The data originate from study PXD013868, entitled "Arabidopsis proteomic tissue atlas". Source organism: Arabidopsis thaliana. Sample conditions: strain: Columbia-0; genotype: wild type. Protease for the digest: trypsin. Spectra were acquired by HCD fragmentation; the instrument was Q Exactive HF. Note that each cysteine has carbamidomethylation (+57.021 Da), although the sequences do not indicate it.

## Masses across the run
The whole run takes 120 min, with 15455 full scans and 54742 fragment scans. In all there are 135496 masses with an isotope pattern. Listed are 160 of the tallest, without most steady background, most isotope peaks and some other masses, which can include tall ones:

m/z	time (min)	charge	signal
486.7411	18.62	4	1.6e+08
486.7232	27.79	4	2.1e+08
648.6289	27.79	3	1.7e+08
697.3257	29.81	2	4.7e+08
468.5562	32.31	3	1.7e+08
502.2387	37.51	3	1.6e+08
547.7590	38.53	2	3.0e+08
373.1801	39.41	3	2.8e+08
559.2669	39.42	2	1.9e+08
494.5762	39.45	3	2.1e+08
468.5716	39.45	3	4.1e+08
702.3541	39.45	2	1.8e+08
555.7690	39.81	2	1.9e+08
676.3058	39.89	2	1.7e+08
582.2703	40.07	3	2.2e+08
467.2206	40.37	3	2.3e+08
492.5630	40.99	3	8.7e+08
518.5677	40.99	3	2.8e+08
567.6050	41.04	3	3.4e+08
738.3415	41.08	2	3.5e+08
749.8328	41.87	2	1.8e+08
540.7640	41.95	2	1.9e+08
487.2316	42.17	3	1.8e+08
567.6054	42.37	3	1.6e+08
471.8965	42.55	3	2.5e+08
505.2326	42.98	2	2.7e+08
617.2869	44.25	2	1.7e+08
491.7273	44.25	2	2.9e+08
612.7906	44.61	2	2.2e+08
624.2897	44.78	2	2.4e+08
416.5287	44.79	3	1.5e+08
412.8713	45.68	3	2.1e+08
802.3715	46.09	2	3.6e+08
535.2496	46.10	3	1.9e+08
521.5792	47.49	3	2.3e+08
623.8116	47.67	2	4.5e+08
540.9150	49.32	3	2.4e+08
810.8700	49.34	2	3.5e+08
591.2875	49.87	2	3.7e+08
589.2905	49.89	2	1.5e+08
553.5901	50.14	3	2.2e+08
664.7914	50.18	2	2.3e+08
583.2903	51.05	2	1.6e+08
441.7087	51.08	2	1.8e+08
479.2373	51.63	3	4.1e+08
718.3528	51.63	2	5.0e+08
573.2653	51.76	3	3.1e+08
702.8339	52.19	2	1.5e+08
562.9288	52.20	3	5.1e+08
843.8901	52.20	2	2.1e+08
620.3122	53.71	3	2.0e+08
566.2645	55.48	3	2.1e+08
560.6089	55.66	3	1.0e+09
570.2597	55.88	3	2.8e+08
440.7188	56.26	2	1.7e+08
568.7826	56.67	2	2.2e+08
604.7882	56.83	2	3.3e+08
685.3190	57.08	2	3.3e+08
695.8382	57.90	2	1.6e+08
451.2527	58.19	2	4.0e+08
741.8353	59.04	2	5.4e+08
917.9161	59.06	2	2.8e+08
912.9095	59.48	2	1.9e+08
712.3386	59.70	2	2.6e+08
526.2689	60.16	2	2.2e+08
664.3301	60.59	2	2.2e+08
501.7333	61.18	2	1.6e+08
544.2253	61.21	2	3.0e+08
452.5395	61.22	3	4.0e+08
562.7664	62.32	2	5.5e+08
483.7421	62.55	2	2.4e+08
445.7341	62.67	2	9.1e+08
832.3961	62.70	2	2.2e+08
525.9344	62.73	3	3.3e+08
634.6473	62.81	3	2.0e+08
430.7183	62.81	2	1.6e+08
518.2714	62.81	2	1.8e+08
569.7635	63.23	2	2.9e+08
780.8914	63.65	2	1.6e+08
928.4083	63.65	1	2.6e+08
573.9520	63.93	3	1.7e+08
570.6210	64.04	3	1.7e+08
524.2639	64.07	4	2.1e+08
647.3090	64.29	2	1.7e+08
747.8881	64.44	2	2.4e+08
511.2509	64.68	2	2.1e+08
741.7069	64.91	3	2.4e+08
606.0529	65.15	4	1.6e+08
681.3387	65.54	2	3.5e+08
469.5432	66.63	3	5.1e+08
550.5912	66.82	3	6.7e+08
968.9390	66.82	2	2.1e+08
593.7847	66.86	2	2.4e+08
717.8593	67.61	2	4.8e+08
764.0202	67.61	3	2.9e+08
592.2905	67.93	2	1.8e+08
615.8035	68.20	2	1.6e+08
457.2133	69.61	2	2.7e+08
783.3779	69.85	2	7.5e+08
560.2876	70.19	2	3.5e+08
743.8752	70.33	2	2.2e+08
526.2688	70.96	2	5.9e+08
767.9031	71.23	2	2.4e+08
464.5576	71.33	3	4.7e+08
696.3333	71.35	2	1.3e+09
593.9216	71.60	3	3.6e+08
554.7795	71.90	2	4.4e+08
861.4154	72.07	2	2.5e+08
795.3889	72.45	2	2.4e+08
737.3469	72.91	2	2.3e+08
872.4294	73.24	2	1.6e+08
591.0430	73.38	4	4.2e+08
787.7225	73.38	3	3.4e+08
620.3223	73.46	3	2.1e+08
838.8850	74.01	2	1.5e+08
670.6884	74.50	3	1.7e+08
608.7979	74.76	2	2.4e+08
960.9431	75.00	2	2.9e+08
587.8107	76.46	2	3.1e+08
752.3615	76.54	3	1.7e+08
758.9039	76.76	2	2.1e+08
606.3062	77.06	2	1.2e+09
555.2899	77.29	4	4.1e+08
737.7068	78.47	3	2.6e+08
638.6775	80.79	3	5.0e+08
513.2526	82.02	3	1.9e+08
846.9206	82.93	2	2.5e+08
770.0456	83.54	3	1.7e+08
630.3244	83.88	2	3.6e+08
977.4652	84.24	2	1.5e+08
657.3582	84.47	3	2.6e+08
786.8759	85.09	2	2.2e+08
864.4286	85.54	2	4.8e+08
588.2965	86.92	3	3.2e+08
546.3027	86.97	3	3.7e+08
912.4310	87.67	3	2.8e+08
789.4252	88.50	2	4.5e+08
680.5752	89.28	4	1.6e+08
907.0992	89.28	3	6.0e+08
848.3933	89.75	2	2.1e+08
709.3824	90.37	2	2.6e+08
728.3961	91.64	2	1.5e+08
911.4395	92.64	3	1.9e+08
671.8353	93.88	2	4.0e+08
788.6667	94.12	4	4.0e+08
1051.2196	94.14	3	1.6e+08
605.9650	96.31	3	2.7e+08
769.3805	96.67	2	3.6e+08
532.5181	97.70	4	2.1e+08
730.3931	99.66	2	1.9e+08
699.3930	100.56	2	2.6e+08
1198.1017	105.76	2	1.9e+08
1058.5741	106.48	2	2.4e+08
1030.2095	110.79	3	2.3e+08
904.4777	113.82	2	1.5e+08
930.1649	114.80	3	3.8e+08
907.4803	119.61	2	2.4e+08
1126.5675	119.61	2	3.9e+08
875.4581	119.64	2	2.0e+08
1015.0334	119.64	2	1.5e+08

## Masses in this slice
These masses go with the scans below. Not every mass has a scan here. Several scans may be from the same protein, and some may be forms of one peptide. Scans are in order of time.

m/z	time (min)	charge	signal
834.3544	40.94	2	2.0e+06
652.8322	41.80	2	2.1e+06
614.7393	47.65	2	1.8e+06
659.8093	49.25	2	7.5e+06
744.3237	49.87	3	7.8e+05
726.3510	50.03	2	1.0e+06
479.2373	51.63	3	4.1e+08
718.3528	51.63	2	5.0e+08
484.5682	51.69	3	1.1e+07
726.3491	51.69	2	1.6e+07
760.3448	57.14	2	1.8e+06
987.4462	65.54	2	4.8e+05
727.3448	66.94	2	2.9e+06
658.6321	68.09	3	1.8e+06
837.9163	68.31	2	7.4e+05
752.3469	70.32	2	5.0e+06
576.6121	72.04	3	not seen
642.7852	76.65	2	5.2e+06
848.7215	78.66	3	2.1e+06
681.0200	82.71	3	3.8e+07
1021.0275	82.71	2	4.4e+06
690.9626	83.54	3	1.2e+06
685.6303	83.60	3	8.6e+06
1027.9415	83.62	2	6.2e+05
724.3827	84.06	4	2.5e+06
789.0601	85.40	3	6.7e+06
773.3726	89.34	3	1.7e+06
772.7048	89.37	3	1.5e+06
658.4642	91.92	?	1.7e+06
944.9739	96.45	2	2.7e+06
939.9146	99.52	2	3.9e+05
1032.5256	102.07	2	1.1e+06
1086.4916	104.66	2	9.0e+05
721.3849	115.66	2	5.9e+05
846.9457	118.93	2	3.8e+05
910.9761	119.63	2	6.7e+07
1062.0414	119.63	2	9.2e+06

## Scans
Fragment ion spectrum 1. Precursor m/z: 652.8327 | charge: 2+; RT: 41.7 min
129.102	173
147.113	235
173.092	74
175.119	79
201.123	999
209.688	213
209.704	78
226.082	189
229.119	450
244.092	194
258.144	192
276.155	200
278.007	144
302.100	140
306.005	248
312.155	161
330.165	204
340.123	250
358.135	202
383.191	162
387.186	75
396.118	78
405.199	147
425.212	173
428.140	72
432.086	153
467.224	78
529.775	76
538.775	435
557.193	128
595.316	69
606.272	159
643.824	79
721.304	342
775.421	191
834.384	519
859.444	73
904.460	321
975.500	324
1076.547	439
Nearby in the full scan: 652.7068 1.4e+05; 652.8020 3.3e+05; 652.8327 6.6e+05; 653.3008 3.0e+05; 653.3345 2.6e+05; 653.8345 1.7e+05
Proposed peptides:
1. DLTAEELKEEK | high
Peak assignments: {"y(1)-H2O": 129.102, "y(1)": 147.113, "internal TA": 173.092, "a(2)": 201.123, "b(2)": 229.119, "y(2)-H2O": 258.144, "y(2)": 276.155, "b(3)-H2O": 312.155, "b(3)": 330.165, "b(4)-H2O": 383.191, "y(3)-H2O": 387.186, "y(3)": 405.199, "y(9)-H2O++": 529.775, "y(9)++": 538.775, "y(10)++": 595.316, "prec-H2O++": 643.824, "y(6)": 775.421, "y(7)": 904.460, "y(8)": 975.500, "y(9)": 1076.547}

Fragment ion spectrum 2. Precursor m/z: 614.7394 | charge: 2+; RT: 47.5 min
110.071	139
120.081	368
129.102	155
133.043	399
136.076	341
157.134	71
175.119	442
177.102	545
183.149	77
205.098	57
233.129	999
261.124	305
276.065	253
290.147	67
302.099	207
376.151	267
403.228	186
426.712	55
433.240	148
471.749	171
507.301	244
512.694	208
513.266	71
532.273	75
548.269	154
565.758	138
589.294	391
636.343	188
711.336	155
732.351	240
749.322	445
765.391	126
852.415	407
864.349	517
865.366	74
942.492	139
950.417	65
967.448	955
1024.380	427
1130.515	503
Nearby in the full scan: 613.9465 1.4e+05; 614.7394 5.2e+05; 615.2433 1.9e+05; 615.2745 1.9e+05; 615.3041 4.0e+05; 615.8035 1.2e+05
Proposed peptides:
1. GFCDCGELDR | high
Peak assignments: {"immonium F": 120.081, "immonium C(cam)": 133.043, "y(1)": 175.119, "a(2)": 177.102, "b(2)": 205.098, "y(2)": 290.147, "y(3)": 403.228, "y(8)++": 512.694, "y(4)": 532.273, "y(5)": 589.294, "y(6)": 749.322, "y(7)": 864.349, "y(8)": 1024.380}

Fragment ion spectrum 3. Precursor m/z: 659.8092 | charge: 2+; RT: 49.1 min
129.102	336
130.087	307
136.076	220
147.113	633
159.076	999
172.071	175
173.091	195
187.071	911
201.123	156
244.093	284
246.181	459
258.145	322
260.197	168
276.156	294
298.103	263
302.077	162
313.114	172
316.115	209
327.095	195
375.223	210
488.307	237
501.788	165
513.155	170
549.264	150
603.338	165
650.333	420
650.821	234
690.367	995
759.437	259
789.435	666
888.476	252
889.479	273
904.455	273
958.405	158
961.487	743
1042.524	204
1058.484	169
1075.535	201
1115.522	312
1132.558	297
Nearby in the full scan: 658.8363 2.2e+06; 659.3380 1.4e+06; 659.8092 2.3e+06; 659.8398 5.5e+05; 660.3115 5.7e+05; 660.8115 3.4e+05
Proposed peptides:
1. DAGNGDVSDLEVK | high
Peak assignments: {"y(1)-H2O": 129.102, "y(1)-NH3": 130.087, "y(1)": 147.113, "a(2)": 159.076, "internal GN": 172.071, "b(2)": 187.071, "b(3)": 244.093, "y(2)": 246.181, "y(3)": 375.223, "y(4)": 488.307, "b(6)-NH3": 513.155, "y(5)": 603.338, "y(6)": 690.367, "y(7)": 789.435, "y(8)": 904.455, "y(9)": 961.487, "y(10)": 1075.535, "y(11)-NH3": 1115.522, "y(11)": 1132.558}

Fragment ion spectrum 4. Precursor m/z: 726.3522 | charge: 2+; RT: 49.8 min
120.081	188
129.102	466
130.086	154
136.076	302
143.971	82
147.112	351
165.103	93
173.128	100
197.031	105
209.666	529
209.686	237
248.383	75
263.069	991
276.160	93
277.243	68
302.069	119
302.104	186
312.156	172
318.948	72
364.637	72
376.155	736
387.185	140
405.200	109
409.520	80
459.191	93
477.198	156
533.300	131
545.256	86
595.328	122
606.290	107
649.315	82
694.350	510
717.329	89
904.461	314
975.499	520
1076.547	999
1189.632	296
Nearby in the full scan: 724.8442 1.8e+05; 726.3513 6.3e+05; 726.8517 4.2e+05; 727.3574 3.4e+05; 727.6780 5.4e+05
Against scan 1, this peptide measures about 147.04 Da heavier. Recurring here: scan 1's y(1), y(2), y(3), y(7), y(8), y(9) and y(10)++. Moved by the same mass: that scan's b(2) to 376.155 (b(3) here), b(3) to 477.198 (b(4) here).
Proposed peptides:
1. M[Oxidation]DLTAEELKEEK | high
Peak assignments: {"y(1)-H2O": 129.102, "y(1)-NH3": 130.086, "y(1)": 147.112, "b(2)": 263.069, "y(2)": 276.160, "b(3)-CH4SO": 312.156, "b(3)": 376.155, "y(3)-H2O": 387.185, "y(3)": 405.200, "b(4)-H2O": 459.191, "b(4)": 477.198, "y(4)": 533.300, "y(10)++": 595.328, "prec-CH4SO++": 694.350, "y(7)": 904.461, "y(8)": 975.499, "y(9)": 1076.547, "y(10)": 1189.632}

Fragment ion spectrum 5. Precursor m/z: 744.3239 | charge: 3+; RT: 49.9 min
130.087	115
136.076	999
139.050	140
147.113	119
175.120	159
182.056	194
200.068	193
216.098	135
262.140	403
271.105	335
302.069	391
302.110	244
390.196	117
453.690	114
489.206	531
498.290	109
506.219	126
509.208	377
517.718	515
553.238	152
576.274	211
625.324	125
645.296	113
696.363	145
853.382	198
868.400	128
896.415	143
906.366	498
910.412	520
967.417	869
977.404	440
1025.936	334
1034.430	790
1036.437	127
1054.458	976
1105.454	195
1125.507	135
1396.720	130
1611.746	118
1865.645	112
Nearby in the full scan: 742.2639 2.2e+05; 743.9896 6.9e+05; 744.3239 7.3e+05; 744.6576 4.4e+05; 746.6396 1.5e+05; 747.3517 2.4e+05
Proposed peptides:
1. RDNNQDYAGAASGGGGYWQDK via the M+1 peak | high
Peak assignments: {"y(1)-NH3": 130.087, "immonium Y": 136.076, "y(1)": 147.113, "internal ASG": 216.098, "y(2)": 262.140, "y(3)": 390.196, "b(7)++": 453.690, "b(8)++": 489.206, "b(9)-NH3++": 509.208, "b(9)++": 517.718, "b(10)++": 553.238, "y(4)": 576.274, "y(7)": 853.382, "b(7)": 906.366, "y(8)": 910.412, "y(9)": 967.417, "b(8)": 977.404, "b(9)": 1034.430, "y(10)-H2O": 1036.437, "y(10)": 1054.458, "b(10)": 1105.454, "y(11)": 1125.507}

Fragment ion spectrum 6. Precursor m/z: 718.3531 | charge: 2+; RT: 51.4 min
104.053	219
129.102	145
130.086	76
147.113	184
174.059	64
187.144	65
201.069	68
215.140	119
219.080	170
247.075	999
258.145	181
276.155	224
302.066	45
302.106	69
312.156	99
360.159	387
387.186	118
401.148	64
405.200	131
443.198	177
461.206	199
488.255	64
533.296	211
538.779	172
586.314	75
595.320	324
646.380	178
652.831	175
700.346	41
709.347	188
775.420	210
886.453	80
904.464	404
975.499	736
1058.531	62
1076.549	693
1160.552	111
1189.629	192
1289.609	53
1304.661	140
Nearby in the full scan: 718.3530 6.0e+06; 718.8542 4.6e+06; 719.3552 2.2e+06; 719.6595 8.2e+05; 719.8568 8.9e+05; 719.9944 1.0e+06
Against scan 4, this peptide measures about 16.00 Da lighter. Recurring here: scan 4's y(2), y(3), y(4), y(7), y(8), y(9), y(10) and y(10)++. Moved by the same mass: that scan's b(2) to 247.075, b(3) to 360.159, b(4) to 461.206.
Proposed peptides:
1. MDLTAEELKEEK | high
Peak assignments: {"immonium M": 104.053, "y(1)-H2O": 129.102, "y(1)-NH3": 130.086, "y(1)": 147.113, "internal LT-CO": 187.144, "internal LT": 215.140, "a(2)": 219.080, "b(2)": 247.075, "y(2)-H2O": 258.145, "y(2)": 276.155, "b(3)": 360.159, "y(3)-H2O": 387.186, "y(3)": 405.200, "b(4)-H2O": 443.198, "b(4)": 461.206, "y(8)++": 488.255, "y(4)": 533.296, "y(9)++": 538.779, "y(10)-H2O++": 586.314, "y(10)++": 595.320, "y(5)": 646.380, "y(11)++": 652.831, "prec-H2O++": 709.347, "y(6)": 775.420, "y(7)-H2O": 886.453, "y(7)": 904.464, "y(8)": 975.499, "y(9)-H2O": 1058.531, "y(9)": 1076.549, "b(10)": 1160.552, "y(10)": 1189.629, "y(11)": 1304.661}

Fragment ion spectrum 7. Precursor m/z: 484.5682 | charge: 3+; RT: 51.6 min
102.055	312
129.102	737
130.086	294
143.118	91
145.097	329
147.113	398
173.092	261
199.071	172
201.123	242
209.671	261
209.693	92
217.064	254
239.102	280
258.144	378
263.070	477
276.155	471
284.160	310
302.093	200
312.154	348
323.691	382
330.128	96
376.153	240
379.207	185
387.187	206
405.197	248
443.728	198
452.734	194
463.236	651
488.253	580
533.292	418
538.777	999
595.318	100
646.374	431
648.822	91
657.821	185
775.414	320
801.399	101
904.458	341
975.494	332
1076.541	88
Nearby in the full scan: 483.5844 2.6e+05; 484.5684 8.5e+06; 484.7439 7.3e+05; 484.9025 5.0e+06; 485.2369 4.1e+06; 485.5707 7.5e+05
Same neutral mass as scan 4, in a different charge state, but 2 min later. Shared peaks include that scan's y(1), y(2), y(3), y(4), y(7), y(8), y(9) and y(10)++.
Proposed peptides:
1. M[Oxidation]DLTAEELKEEK | high
Peak assignments: {"immonium E": 102.055, "y(1)-H2O": 129.102, "y(1)-NH3": 130.086, "internal TA-CO": 145.097, "y(1)": 147.113, "internal TA": 173.092, "b(2)-CH4SO": 199.071, "y(2)-H2O": 258.144, "b(2)": 263.070, "y(2)": 276.155, "b(3)-CH4SO": 312.154, "y(5)++": 323.691, "internal AEE": 330.128, "b(3)": 376.153, "y(6)-H2O++": 379.207, "y(3)-H2O": 387.187, "y(3)": 405.197, "y(7)-H2O++": 443.728, "y(7)++": 452.734, "prec-CH4SO+++": 463.236, "y(8)++": 488.253, "y(4)": 533.292, "y(9)++": 538.777, "y(10)++": 595.318, "y(5)": 646.374, "y(6)": 775.414, "y(7)": 904.458, "y(8)": 975.494, "y(9)": 1076.541}

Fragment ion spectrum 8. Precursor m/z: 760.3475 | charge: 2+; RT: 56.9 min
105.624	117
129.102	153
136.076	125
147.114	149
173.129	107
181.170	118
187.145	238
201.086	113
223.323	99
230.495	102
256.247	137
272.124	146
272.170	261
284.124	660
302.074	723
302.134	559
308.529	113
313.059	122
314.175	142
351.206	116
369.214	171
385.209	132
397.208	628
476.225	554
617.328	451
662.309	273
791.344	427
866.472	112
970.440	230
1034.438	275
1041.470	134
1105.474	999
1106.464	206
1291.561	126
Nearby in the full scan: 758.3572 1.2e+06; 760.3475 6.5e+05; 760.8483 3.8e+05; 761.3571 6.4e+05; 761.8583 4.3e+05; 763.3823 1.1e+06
Proposed peptides:
1. EATIANEEWGM[Oxidation]PR | high
Peak assignments: {"b(2)": 201.086, "y(2)": 272.170, "b(3)-H2O": 284.124, "b(3)": 302.134, "b(4)-H2O": 397.208, "y(4)": 476.225, "y(5)": 662.309, "y(6)": 791.344, "y(8)-CH4SO": 970.440, "y(8)": 1034.438, "y(9)-CH4SO": 1041.470, "y(9)": 1105.474}

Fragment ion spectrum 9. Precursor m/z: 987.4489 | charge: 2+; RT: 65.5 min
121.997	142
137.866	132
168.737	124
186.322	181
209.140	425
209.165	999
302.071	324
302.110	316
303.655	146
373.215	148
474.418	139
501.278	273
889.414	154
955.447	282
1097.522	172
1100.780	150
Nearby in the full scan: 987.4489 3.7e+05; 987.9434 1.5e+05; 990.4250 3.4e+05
Proposed peptides:
1. M[Oxidation]MINEELHASWDQPTR | low
2. MM[Oxidation]INEELHASWDQPTR | very low
Positional isomers that this scan does not fully resolve.
Peak assignments (top candidate): {"y(3)": 373.215, "y(4)": 501.278, "y(7)": 889.414, "prec-CH4SO++": 955.447, "y(9)": 1097.522}

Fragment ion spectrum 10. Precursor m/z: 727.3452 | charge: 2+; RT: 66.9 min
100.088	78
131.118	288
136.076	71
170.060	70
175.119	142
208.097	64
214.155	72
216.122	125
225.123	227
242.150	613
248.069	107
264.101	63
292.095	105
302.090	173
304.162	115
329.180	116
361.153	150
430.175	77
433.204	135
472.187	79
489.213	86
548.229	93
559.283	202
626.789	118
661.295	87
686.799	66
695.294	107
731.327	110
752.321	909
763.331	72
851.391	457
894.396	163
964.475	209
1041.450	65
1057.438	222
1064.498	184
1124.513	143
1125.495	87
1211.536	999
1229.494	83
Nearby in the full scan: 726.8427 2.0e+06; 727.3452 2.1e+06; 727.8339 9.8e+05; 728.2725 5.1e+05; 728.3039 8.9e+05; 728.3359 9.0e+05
Proposed peptides:
1. IQSCLVGFDEER via the M+1 peak | high
Peak assignments: {"y(1)": 175.119, "a(2)": 214.155, "b(2)-NH3": 225.123, "b(2)": 242.150, "internal SC": 248.069, "y(2)": 304.162, "b(3)": 329.180, "internal SCL": 361.153, "y(3)": 433.204, "b(4)-NH3": 472.187, "b(4)": 489.213, "y(4)": 548.229, "y(11)-H2O++": 661.295, "y(5)": 695.294, "y(6)": 752.321, "y(7)": 851.391, "y(8)": 964.475, "y(9)": 1124.513, "y(10)": 1211.536}

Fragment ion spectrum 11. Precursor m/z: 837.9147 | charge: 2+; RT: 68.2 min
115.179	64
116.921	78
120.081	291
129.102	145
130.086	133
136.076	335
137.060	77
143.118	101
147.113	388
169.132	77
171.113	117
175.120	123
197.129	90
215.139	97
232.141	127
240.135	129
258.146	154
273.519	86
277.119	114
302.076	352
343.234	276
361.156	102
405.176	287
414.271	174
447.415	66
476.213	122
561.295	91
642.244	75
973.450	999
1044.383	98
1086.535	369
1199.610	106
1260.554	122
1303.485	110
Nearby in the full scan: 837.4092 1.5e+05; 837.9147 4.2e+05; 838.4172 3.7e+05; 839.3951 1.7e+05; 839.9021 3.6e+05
Proposed peptides:
1. FEQALLPESPTDEAK | fairly high
Peak assignments: {"immonium F": 120.081, "y(1)-H2O": 129.102, "y(1)-NH3": 130.086, "y(1)": 147.113, "b(2)": 277.119, "b(3)": 405.176, "b(4)": 476.213, "y(9)": 973.450, "y(10)": 1086.535, "y(11)": 1199.610}

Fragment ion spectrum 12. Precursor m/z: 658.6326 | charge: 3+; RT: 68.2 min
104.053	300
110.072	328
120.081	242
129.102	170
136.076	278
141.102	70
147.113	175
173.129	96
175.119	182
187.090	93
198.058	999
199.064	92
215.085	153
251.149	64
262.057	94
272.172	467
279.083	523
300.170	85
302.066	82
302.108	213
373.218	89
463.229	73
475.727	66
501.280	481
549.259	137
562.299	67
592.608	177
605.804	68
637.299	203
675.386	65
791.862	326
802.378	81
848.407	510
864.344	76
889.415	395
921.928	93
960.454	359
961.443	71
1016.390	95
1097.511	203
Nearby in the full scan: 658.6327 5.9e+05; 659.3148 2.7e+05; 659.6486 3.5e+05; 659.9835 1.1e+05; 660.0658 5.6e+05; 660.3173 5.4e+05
Proposed peptides:
1. MM[Oxidation]INEELHASWDQPTR | fairly high
2. M[Oxidation]MINEELHASWDQPTR | very low
Positional isomers that this scan does not fully resolve.
Peak assignments (top candidate): {"immonium M": 104.053, "immonium H": 110.072, "y(1)": 175.119, "b(2)-CH4SO": 215.085, "internal LH": 251.149, "b(2)": 279.083, "y(3)": 373.218, "y(4)": 501.280, "y(9)++": 549.259, "y(10)++": 605.804, "prec-CH4SO+++": 637.299, "y(13)++": 791.862, "y(6)": 802.378, "y(14)++": 848.407, "y(7)": 889.415, "y(15)++": 921.928, "y(8)": 960.454, "y(9)": 1097.511}

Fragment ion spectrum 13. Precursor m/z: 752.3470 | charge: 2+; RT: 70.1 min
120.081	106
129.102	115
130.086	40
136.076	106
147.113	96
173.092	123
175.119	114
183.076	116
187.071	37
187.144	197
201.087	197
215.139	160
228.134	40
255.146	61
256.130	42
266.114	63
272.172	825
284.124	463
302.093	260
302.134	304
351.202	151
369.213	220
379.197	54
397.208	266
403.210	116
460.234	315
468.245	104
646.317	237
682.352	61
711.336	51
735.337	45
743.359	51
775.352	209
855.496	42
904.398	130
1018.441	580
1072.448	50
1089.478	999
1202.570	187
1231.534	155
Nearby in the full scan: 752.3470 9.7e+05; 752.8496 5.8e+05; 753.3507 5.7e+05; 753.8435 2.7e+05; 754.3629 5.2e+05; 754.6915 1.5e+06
Compared with scan 8, this peptide measures about 16.00 Da lighter. Recurring here: that scan's b(2), b(3) and y(2). Moved by the same mass: scan 8's y(4) to 460.234, y(5) to 646.317, y(6) to 775.352, y(8) to 1018.441, y(9) to 1089.478.
Proposed peptides:
1. EATIANEEWGMPR | high
Peak assignments: {"a(2)": 173.092, "y(1)": 175.119, "b(2)-H2O": 183.076, "internal TI-CO": 187.144, "b(2)": 201.087, "internal TI": 215.139, "y(2)-NH3": 255.146, "y(2)": 272.172, "b(3)-H2O": 284.124, "b(3)": 302.134, "b(4)-H2O": 397.208, "y(3)": 403.210, "y(4)": 460.234, "b(5)-H2O": 468.245, "y(5)": 646.317, "b(7)-H2O": 711.336, "y(6)": 775.352, "y(7)": 904.398, "y(8)": 1018.441, "y(9)-NH3": 1072.448, "y(9)": 1089.478, "y(10)": 1202.570}

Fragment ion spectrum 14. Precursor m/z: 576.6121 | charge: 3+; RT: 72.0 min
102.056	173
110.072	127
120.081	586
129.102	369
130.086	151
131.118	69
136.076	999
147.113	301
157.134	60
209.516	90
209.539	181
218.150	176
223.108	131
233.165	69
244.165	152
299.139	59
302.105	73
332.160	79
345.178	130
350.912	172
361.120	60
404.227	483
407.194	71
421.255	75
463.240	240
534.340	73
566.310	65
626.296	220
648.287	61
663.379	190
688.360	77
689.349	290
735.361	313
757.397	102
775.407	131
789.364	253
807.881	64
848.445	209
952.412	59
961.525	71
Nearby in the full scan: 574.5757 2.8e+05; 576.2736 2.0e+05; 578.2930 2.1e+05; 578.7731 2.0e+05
Proposed peptides:
1. KDPAYLSYYYANMK via the M+1 peak | fairly high
Peak assignments: {"y(1)-H2O": 129.102, "y(1)-NH3": 130.086, "immonium Y": 136.076, "y(1)": 147.113, "internal PAY": 332.160, "y(4)": 463.240, "y(5)": 626.296, "b(6)": 688.360, "b(7)-H2O": 757.397, "b(7)": 775.407, "y(6)": 789.364, "y(7)": 952.412}

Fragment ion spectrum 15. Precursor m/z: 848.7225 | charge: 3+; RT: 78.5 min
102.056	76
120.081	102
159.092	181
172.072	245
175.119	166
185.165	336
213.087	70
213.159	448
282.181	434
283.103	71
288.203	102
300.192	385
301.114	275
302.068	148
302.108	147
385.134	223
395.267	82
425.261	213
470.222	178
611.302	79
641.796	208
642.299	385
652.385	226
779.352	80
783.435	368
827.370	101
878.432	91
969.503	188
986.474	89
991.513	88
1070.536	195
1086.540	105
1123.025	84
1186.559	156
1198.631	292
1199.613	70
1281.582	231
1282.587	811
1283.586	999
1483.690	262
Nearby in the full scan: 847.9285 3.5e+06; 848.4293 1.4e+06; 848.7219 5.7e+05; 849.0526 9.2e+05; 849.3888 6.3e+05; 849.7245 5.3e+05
Proposed peptides:
1. NGETYNGHLVNCDTWMNIHLR | fairly high
Peak assignments: {"immonium E": 102.056, "immonium W": 159.092, "b(2)": 172.072, "y(1)": 175.119, "b(3)-H2O": 283.103, "y(2)": 288.203, "b(3)": 301.114, "b(4)-NH3": 385.134, "y(3)": 425.261, "y(5)": 652.385, "y(6)": 783.435, "y(7)": 969.503}

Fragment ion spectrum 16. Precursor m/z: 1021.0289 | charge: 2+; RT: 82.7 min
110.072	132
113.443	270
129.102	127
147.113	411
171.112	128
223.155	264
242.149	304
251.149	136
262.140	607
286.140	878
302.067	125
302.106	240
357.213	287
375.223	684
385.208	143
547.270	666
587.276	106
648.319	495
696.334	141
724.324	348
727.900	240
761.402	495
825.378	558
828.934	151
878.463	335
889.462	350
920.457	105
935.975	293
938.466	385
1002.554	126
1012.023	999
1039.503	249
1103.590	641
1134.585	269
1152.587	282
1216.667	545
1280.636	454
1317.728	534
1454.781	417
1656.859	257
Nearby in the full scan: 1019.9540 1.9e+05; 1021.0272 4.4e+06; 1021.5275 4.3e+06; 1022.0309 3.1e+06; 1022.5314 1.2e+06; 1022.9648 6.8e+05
Proposed peptides:
1. AVDVSDHTITLQLTGDLDK | high
Peak assignments: {"immonium H": 110.072, "y(1)-H2O": 129.102, "y(1)": 147.113, "b(2)": 171.112, "internal LQ": 242.149, "y(2)": 262.140, "b(3)": 286.140, "y(3)-H2O": 357.213, "y(3)": 375.223, "b(4)": 385.208, "y(5)": 547.270, "b(6)": 587.276, "y(6)": 648.319, "a(7)": 696.334, "b(7)": 724.324, "y(13)++": 727.900, "y(7)": 761.402, "b(8)": 825.378, "y(15)++": 828.934, "y(16)++": 878.463, "y(8)": 889.462, "b(9)-H2O": 920.457, "y(17)++": 935.975, "b(9)": 938.466, "y(9)": 1002.554, "prec-H2O++": 1012.023, "b(10)": 1039.503, "y(10)": 1103.590, "b(11)-H2O": 1134.585, "b(11)": 1152.587, "y(11)": 1216.667, "b(12)": 1280.636, "y(12)": 1317.728, "y(13)": 1454.781, "y(15)": 1656.859}

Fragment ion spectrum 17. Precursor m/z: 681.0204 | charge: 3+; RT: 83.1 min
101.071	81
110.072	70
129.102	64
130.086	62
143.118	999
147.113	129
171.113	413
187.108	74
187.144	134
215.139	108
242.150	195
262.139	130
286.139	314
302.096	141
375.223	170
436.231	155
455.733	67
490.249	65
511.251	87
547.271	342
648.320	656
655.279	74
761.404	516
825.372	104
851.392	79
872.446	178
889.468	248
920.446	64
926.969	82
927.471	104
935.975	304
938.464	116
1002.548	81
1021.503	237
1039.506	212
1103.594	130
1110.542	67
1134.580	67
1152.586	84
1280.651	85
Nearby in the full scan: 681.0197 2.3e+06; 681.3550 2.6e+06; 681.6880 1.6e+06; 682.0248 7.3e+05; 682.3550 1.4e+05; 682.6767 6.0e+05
Same neutral mass as scan 16, in a different charge state and at about the same time. The peaks in common include that scan's y(3), y(5), y(6), y(7), y(8), y(9), y(10) and y(17)++.
Proposed peptides:
1. AVDVSDHTITLQLTGDLDK | high
Peak assignments: {"immonium Q": 101.071, "immonium H": 110.072, "y(1)-H2O": 129.102, "y(1)-NH3": 130.086, "a(2)": 143.118, "y(1)": 147.113, "b(2)": 171.113, "internal VS": 187.108, "internal TI-CO": 187.144, "internal TI": 215.139, "internal LQ": 242.150, "y(2)": 262.139, "b(3)": 286.139, "y(3)": 375.223, "y(8)-H2O++": 436.231, "y(4)": 490.249, "b(10)-H2O++": 511.251, "y(5)": 547.271, "y(6)": 648.320, "y(7)": 761.404, "b(8)": 825.372, "y(8)-NH3": 872.446, "y(8)": 889.468, "b(9)-H2O": 920.446, "y(17)-H2O++": 926.969, "y(17)-NH3++": 927.471, "y(17)++": 935.975, "b(9)": 938.464, "y(9)": 1002.548, "b(10)-H2O": 1021.503, "b(10)": 1039.506, "y(10)": 1103.594, "b(11)-H2O": 1134.580, "b(11)": 1152.586, "b(12)": 1280.651}

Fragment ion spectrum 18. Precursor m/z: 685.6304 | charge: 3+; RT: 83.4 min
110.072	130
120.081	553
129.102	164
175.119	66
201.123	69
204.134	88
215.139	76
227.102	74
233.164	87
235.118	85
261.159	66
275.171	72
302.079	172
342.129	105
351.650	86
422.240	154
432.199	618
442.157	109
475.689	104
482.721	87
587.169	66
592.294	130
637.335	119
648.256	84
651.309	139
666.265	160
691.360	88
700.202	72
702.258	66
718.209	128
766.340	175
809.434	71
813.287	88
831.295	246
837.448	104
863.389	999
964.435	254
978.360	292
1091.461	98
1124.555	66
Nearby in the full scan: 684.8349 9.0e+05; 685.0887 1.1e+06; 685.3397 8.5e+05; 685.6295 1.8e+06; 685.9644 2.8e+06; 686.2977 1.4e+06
Proposed peptides:
1. ECHCMLFLTPDNDFAGK | high
Peak assignments: {"immonium H": 110.072, "immonium F": 120.081, "y(1)-H2O": 129.102, "y(2)": 204.134, "internal LT": 215.139, "internal LF-CO": 233.164, "internal LF": 261.159, "y(3)": 275.171, "y(4)": 422.240, "y(8)++": 432.199, "internal PDND": 442.157, "y(9)++": 482.721, "b(4)": 587.169, "y(6)": 651.309, "b(5)-H2O": 700.202, "b(5)": 718.209, "y(7)": 766.340, "b(6)-H2O": 813.287, "b(6)": 831.295, "y(8)": 863.389, "y(9)": 964.435, "b(7)": 978.360}

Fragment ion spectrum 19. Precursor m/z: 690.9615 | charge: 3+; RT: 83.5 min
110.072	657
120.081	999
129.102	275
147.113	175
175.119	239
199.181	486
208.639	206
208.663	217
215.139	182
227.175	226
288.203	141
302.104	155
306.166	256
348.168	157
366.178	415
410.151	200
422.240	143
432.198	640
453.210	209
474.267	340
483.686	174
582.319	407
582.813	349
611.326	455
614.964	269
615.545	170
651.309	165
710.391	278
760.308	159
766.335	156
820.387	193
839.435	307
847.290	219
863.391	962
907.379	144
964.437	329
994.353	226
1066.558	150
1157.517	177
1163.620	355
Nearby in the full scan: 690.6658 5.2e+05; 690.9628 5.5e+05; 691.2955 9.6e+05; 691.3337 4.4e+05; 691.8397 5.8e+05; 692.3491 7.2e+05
Compared with scan 18, the neutral mass is about 15.99 Da heavier. The peaks in common include that scan's y(4), y(6), y(7), y(8), y(8)++ and y(9). Moved by the same mass: that scan's b(6) to 847.290, b(7) to 994.353.
Proposed peptides:
1. ECHCM[Oxidation]LFLTPDNDFAGK | high
Peak assignments: {"immonium H": 110.072, "immonium F": 120.081, "y(1)-H2O": 129.102, "y(1)": 147.113, "y(4)": 422.240, "y(8)++": 432.198, "y(6)": 651.309, "y(7)": 766.335, "b(6)": 847.290, "y(8)": 863.391, "y(9)": 964.437, "b(7)": 994.353}
Likely also present: DLHSFCFPGGIEVHAVER/3 at m/z 690.67, with y(1) 175.119, b(3) 366.178, b(4) 453.210, y(4) 474.267, y(5) 611.326, y(6) 710.391, b(6) 760.308, y(7) 839.435, b(7) 907.379, y(10) 1066.558, y(11) 1163.620

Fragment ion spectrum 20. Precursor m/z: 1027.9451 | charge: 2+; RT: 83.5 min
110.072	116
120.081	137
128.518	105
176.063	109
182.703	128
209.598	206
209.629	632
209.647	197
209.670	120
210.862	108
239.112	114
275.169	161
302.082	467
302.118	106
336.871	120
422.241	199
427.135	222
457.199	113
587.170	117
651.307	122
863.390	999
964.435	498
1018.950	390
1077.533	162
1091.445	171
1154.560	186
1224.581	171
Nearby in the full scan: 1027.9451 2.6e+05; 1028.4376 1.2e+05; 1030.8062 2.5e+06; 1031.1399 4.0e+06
Same neutral mass as scan 18, at another charge and at about the same time. Shared peaks include scan 18's b(4), y(3), y(4), y(6), y(8) and y(9).
Proposed peptides:
1. ECHCMLFLTPDNDFAGK | high
Peak assignments: {"immonium H": 110.072, "immonium F": 120.081, "y(3)": 275.169, "y(4)": 422.241, "b(3)": 427.135, "b(4)": 587.170, "y(6)": 651.307, "y(8)": 863.390, "y(9)": 964.435, "prec-H2O++": 1018.950, "y(10)": 1077.533, "b(8)": 1091.445, "y(11)": 1224.581}

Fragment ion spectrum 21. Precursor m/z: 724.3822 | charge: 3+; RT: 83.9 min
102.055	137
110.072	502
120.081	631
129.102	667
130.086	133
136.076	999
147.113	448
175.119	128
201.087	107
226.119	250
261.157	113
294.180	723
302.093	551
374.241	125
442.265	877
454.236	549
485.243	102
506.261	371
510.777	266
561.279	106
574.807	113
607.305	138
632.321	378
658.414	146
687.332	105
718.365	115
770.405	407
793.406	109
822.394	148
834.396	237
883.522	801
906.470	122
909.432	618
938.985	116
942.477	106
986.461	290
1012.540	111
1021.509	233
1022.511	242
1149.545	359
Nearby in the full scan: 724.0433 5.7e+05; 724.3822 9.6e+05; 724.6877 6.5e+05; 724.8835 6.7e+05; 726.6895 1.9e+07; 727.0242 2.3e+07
Proposed peptides:
1. EREELIHLQDISVTPDFK via the M+2 peak | high
Peak assignments: {"a(1)": 102.055, "immonium H": 110.072, "immonium F": 120.081, "y(1)-H2O": 129.102, "y(1)-NH3": 130.086, "y(1)": 147.113, "y(2)": 294.180, "b(7)++": 454.236, "y(4)": 506.261, "b(8)++": 510.777, "b(9)++": 574.807, "y(5)": 607.305, "b(10)++": 632.321, "b(6)": 770.405, "y(7)": 793.406, "y(16)++": 942.477, "y(9)": 1021.509, "y(9) M+1": 1022.511}

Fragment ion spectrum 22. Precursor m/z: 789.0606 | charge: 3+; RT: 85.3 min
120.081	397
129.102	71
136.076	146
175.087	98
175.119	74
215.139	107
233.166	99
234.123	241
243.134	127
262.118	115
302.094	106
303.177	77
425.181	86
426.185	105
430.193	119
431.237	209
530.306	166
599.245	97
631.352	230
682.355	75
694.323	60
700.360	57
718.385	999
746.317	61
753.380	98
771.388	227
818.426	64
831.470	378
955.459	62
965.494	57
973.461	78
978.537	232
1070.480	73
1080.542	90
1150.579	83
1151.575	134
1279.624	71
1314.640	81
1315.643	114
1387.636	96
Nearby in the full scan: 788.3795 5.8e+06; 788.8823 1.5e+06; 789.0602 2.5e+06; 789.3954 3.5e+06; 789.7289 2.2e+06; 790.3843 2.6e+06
Proposed peptides:
1. ELVKDDAW[Oxidation]LDGEFISTVQQR | fairly high
Peak assignments: {"immonium F": 120.081, "y(1)": 175.119, "a(2)": 215.139, "b(2)": 243.134, "y(2)": 303.177, "internal KDDA": 430.193, "y(3)": 431.237, "y(4)": 530.306, "y(5)": 631.352, "b(12)++": 694.323, "y(6)": 718.385, "b(7)-H2O": 753.380, "b(7)": 771.388, "y(7)": 831.470, "b(8)-H2O": 955.459, "b(8)": 973.461, "y(8)": 978.537, "y(11)": 1279.624, "b(12)": 1387.636}

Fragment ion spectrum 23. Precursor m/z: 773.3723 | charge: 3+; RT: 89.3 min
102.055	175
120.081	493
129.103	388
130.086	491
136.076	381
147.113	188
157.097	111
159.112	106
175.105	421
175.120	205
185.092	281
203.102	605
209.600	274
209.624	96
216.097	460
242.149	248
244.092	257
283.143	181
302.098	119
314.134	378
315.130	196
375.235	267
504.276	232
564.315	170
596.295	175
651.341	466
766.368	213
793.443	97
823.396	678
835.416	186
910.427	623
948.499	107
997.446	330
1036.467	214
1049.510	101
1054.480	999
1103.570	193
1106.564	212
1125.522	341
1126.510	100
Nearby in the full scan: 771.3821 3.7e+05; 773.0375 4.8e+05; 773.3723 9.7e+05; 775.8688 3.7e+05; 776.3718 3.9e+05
Proposed peptides:
1. TTEFDKLINEAGSSGDFETVR via the M+2 peak | high
Peak assignments: {"immonium E": 102.055, "immonium F": 120.081, "a(2)": 175.105, "y(1)": 175.120, "b(2)-H2O": 185.092, "b(2)": 203.102, "internal AGS": 216.097, "internal NE": 244.092, "b(3)-H2O": 314.134, "internal NEA": 315.130, "y(3)": 375.235, "y(4)": 504.276, "b(10)++": 596.295, "y(5)": 651.341, "y(6)": 766.368, "y(7)": 823.396, "b(7)": 835.416, "y(8)": 910.427, "b(8)": 948.499, "y(9)": 997.446, "y(10)-H2O": 1036.467, "y(10)": 1054.480, "y(11)": 1125.522}

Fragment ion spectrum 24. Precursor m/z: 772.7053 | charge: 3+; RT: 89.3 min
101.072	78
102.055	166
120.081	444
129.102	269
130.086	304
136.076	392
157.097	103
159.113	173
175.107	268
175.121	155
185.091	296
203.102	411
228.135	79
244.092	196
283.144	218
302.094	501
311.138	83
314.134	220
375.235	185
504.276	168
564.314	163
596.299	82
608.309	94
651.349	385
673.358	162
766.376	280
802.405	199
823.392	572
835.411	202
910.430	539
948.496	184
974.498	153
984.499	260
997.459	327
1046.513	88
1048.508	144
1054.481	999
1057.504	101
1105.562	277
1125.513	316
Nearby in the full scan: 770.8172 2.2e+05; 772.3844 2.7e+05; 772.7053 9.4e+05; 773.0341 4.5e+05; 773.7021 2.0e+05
Proposed peptides:
1. TTEFDKLINEAGSSGDFETVR | high
Peak assignments: {"immonium E": 102.055, "immonium F": 120.081, "a(2)": 175.107, "y(1)": 175.121, "b(2)-H2O": 185.091, "b(2)": 203.102, "internal IN": 228.135, "internal NE": 244.092, "b(3)-H2O": 314.134, "y(3)": 375.235, "y(4)": 504.276, "b(10)++": 596.299, "y(5)": 651.349, "y(6)": 766.376, "y(7)": 823.392, "b(7)": 835.411, "y(8)": 910.430, "b(8)": 948.496, "y(9)": 997.459, "y(19)-H2O++": 1048.508, "y(10)": 1054.481, "y(19)++": 1057.504, "y(11)": 1125.513}

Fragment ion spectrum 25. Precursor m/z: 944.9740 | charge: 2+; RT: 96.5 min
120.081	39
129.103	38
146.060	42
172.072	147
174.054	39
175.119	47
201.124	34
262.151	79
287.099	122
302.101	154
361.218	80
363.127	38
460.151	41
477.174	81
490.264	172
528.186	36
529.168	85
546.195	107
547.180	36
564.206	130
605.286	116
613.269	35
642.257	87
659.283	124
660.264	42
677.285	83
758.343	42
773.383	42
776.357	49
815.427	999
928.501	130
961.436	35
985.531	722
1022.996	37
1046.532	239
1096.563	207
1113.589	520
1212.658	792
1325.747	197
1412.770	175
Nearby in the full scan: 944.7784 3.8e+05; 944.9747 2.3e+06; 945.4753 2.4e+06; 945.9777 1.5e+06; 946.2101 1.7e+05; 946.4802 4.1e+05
Proposed peptides:
1. NGDW[Trp->Kynurenin]SIVQGLPIDEVSR | fairly high
Peak assignments: {"b(2)": 172.072, "y(1)": 175.119, "internal SI": 201.124, "y(2)": 262.151, "b(3)": 287.099, "y(3)": 361.218, "internal GDW[Trp->Kynurenin]": 363.127, "b(4)-NH3": 460.151, "b(4)": 477.174, "y(4)": 490.264, "b(5)-H2O": 546.195, "b(5)-NH3": 547.180, "b(5)": 564.206, "y(5)": 605.286, "b(6)-H2O": 659.283, "b(6)-NH3": 660.264, "b(6)": 677.285, "b(7)-H2O": 758.343, "b(7)": 776.357, "y(7)": 815.427, "y(8)": 928.501, "b(9)": 961.436, "y(9)": 985.531, "y(10)-NH3": 1096.563, "y(10)": 1113.589, "y(11)": 1212.658, "y(12)": 1325.747, "y(13)": 1412.770}

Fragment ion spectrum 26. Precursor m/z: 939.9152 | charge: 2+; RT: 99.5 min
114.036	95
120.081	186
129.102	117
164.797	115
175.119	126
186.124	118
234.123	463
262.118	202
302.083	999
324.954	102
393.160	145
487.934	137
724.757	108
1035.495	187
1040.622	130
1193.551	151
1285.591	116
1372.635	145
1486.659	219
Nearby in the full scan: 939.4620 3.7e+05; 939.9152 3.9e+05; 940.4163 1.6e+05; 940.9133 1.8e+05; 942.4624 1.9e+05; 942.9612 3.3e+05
Proposed peptides:
1. NFMGGSSYMDMLELQR | fairly high
Peak assignments: {"immonium F": 120.081, "y(1)": 175.119, "a(2)": 234.123, "b(2)": 262.118, "b(3)": 393.160, "y(8)": 1035.495, "y(10)": 1285.591, "y(11)": 1372.635, "y(13)": 1486.659}

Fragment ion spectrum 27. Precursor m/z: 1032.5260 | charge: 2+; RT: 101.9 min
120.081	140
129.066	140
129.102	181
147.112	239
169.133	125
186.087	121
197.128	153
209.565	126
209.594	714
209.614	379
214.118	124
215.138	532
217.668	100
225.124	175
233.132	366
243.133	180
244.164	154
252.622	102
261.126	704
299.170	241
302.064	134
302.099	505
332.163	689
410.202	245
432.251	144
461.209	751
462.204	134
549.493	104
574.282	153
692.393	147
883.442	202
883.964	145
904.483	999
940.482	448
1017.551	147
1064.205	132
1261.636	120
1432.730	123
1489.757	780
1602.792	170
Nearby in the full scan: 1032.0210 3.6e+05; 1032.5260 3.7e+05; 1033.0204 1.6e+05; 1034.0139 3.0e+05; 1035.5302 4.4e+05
Proposed peptides:
1. M[Oxidation]LAEIGTAENIPDFIEGVK via the M+1 peak | high
Peak assignments: {"immonium F": 120.081, "y(1)-H2O": 129.102, "y(1)": 147.112, "b(2)-CH4SO": 197.128, "internal EI-CO": 215.138, "internal EI-H2O": 225.124, "a(2)": 233.132, "internal EI": 243.133, "b(2)": 261.126, "b(3)": 332.163, "y(4)": 432.251, "b(4)": 461.209, "b(5)": 574.282, "y(6)": 692.393, "y(8)": 904.483, "y(9)": 1017.551, "y(13)": 1432.730, "y(14)": 1489.757}

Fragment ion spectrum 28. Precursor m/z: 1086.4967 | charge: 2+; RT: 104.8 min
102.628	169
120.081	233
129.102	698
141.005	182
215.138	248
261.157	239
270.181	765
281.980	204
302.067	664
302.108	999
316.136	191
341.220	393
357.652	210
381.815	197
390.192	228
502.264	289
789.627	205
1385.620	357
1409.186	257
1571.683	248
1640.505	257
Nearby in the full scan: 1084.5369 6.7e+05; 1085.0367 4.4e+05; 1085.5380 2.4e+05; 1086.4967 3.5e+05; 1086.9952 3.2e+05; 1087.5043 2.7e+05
Proposed peptides: not identified

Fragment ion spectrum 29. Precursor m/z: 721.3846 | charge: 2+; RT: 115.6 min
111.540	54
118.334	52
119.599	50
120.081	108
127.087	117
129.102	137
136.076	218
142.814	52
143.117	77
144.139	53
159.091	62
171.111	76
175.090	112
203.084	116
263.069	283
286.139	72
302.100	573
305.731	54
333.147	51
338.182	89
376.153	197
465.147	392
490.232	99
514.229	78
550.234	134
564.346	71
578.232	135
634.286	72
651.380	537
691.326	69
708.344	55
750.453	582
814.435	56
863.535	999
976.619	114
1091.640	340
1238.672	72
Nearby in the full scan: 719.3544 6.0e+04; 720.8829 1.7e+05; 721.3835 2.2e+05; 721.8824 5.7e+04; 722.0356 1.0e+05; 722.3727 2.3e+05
Proposed peptides:
1. AMM[Oxidation]DILVSLIYR via the M+1 peak | high
Peak assignments: {"immonium Y": 136.076, "a(2)": 175.090, "b(2)": 203.084, "internal M[Oxidation]D": 263.069, "y(2)": 338.182, "internal M[Oxidation]DI": 376.153, "b(4)": 465.147, "b(5)-CH4SO": 514.229, "a(5)": 550.234, "y(4)": 564.346, "b(5)": 578.232, "y(5)": 651.380, "b(6)": 691.326, "y(6)": 750.453, "y(7)": 863.535, "y(8)": 976.619, "y(9)": 1091.640, "y(10)": 1238.672}

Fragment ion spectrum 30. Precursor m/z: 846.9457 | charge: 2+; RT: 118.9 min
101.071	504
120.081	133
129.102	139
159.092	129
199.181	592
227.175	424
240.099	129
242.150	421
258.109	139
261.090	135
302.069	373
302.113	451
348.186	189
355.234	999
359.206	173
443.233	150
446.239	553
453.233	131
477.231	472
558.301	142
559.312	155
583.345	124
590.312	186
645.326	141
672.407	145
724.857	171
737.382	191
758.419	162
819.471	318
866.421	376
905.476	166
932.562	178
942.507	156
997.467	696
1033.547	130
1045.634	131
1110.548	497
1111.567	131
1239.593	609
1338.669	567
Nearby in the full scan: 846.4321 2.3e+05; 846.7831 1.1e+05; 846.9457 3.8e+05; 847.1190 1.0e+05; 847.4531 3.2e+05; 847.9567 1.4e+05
Proposed peptides:
1. LLQVELMEFLENSK | high
Peak assignments: {"immonium Q": 101.071, "immonium F": 120.081, "y(1)-H2O": 129.102, "a(2)": 199.181, "b(2)": 227.175, "internal LQ": 242.150, "internal ME": 261.090, "y(3)": 348.186, "b(3)": 355.234, "y(4)": 477.231, "b(5)": 583.345, "y(5)": 590.312, "y(12)-H2O++": 724.857, "y(6)": 737.382, "y(7)": 866.421, "y(8)": 997.467, "y(9)": 1110.548, "y(10)": 1239.593, "y(11)": 1338.669}
Likely also present: EQMEEILFLLSPSR/2 at m/z 846.44, with b(2) 258.109, y(3) 359.206, y(4) 446.239, y(6) 672.407, y(7) 819.471, y(8) 932.562, y(9) 1045.634

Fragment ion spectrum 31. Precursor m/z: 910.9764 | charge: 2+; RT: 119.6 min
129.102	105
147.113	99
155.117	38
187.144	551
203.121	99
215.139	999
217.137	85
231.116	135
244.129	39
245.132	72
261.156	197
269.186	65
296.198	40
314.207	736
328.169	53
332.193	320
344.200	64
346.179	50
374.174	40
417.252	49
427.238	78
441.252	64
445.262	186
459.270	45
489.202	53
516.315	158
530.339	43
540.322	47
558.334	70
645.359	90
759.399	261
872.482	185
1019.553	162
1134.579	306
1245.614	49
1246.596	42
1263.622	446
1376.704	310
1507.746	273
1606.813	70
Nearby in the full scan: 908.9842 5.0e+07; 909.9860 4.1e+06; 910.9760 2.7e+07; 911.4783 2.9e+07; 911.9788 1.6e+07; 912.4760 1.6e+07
Proposed peptides:
1. TLVMLEDFLNEALANK | high
Peak assignments: {"y(1)-H2O": 129.102, "y(1)": 147.113, "a(2)": 187.144, "internal VM-CO": 203.121, "b(2)": 215.139, "internal ML-CO": 217.137, "internal VM": 231.116, "y(2)-NH3": 244.129, "internal ML": 245.132, "y(2)": 261.156, "b(3)-H2O": 296.198, "b(3)": 314.207, "y(3)": 332.193, "internal LVM": 344.200, "internal MLE": 374.174, "b(4)-H2O": 427.238, "internal MLED": 489.202, "y(5)": 516.315, "a(5)": 530.339, "b(5)-H2O": 540.322, "b(5)": 558.334, "y(6)": 645.359, "y(7)": 759.399, "y(8)": 872.482, "y(9)": 1019.553, "y(10)": 1134.579, "y(11)-H2O": 1245.614, "y(11)-NH3": 1246.596, "y(11)": 1263.622, "y(13)": 1507.746, "y(14)": 1606.813}

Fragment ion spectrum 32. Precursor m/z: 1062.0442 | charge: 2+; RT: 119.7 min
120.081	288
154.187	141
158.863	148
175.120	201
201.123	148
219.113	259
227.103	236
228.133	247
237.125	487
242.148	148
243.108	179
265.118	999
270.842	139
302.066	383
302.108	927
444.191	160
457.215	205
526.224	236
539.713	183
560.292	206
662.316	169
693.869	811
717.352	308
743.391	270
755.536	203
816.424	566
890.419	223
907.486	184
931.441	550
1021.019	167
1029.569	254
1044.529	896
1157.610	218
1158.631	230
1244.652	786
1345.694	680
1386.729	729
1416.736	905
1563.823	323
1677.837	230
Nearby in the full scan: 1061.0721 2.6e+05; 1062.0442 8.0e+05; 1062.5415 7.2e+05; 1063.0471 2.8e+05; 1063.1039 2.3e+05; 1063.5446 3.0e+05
Proposed peptides:
1. FAVQNFATSLLDVADNLER | high
Peak assignments: {"immonium F": 120.081, "y(1)": 175.120, "internal SL": 201.123, "b(2)": 219.113, "internal VQ": 228.133, "internal QN": 243.108, "b(5)": 560.292, "y(6)": 717.352, "y(7)": 816.424, "y(8)": 931.441, "y(9)": 1044.529, "y(10)": 1157.610, "y(11)": 1244.652, "y(12)": 1345.694, "y(13)": 1416.736, "y(14)": 1563.823, "y(15)": 1677.837}

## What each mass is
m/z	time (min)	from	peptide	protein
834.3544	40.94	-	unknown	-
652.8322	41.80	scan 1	DLTAEELKEEK	MDH1 (or a close relative)
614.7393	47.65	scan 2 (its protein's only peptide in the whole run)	GFCDCGELDR	At4g28010 (rests on one peptide)
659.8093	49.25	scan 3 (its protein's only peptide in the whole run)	DAGNGDVSDLEVK	NTMC2T52 (rests on one peptide)
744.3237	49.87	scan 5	RDNNQDYAGAASGGGGYWQDK via the M+1 peak	TIF3C1
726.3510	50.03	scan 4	M[Oxidation]DLTAEELKEEK	MDH1 (or a close relative)
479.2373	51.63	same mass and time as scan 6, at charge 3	MDLTAEELKEEK	MDH1 (or a close relative)
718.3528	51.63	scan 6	MDLTAEELKEEK	MDH1 (or a close relative)
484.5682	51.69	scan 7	M[Oxidation]DLTAEELKEEK	MDH1 (or a close relative)
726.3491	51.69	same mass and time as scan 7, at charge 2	M[Oxidation]DLTAEELKEEK	MDH1 (or a close relative)
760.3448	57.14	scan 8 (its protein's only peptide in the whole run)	EATIANEEWGM[Oxidation]PR	hypothetical protein (A0A7G2EDQ6) (rests on one peptide)
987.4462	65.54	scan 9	M[Oxidation]MINEELHASWDQPTR (site uncertain)	TIF3C1
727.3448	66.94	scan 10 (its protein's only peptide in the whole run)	IQSCLVGFDEER via the M+1 peak	MYOB1 (rests on one peptide)
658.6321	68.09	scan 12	MM[Oxidation]INEELHASWDQPTR (site uncertain)	TIF3C1
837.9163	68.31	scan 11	FEQALLPESPTDEAK	KTN80.2
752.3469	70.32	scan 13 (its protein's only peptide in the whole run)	EATIANEEWGMPR	hypothetical protein (A0A7G2EDQ6) (rests on one peptide)
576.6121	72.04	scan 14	KDPAYLSYYYANMK via the M+1 peak	APUM1 (or a close relative)
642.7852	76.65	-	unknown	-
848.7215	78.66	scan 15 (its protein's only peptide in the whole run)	NGETYNGHLVNCDTWMNIHLR	LSM4 (rests on one peptide)
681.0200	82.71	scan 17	AVDVSDHTITLQLTGDLDK	AHASS1
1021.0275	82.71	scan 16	AVDVSDHTITLQLTGDLDK	AHASS1
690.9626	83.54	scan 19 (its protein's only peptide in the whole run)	ECHCM[Oxidation]LFLTPDNDFAGK	FTRC (rests on one peptide)
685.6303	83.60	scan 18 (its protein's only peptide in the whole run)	ECHCMLFLTPDNDFAGK	FTRC (rests on one peptide)
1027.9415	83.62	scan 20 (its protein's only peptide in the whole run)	ECHCMLFLTPDNDFAGK	FTRC (rests on one peptide)
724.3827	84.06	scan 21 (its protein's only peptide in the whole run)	EREELIHLQDISVTPDFK via the M+2 peak	MYOB1 (rests on one peptide)
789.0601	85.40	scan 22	ELVKDDAW[Oxidation]LDGEFISTVQQR	MDH1
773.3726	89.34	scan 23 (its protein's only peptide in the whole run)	TTEFDKLINEAGSSGDFETVR via the M+2 peak	At2g40240 (rests on one peptide)
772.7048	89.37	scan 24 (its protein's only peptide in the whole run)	TTEFDKLINEAGSSGDFETVR	At2g40240 (rests on one peptide)
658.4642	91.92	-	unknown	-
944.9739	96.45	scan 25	NGDW[Trp->Kynurenin]SIVQGLPIDEVSR	MDH1
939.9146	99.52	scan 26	NFMGGSSYMDMLELQR	APUM1
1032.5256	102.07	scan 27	M[Oxidation]LAEIGTAENIPDFIEGVK via the M+1 peak	CSY2
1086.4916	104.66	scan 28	unknown	-
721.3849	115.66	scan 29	AMM[Oxidation]DILVSLIYR via the M+1 peak	TIF3C1
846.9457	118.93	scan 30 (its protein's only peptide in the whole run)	LLQVELMEFLENSK	T1F15.13 (rests on one peptide)
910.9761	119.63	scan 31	TLVMLEDFLNEALANK	TIF3C1
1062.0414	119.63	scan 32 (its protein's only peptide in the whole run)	FAVQNFATSLLDVADNLER	Mge1 (rests on one peptide)

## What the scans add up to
- Scans 1, 4, 6, 7, 22 and 25: 4 peptides of Malate dehydrogenase 1, cytoplasmic (MDH1, P93819). These scans cover residues 212-231, 294-310 and 313-324 of its 332 residues. 2 of the peptides could also come from a close relative.
- Scans 5, 9, 12, 29 and 31: 4 peptides of Eukaryotic translation initiation factor 3 subunit C (TIF3C1, O49160). These scans cover residues 112-127, 478-489, 752-767 and 817-837 of its 900 residues.
- Scans 10 and 21: 2 peptides of Myosin-binding protein 1 (MYOB1, F4HXQ7). These scans cover residues 446-463 and 1016-1027 of its 1113 residues.
- Scans 14 and 26: 2 peptides of Pumilio homolog 1 (APUM1, Q9ZW07). These scans cover residues 100-113 and 504-519 of its 968 residues. 1 of the peptides could also come from a close relative.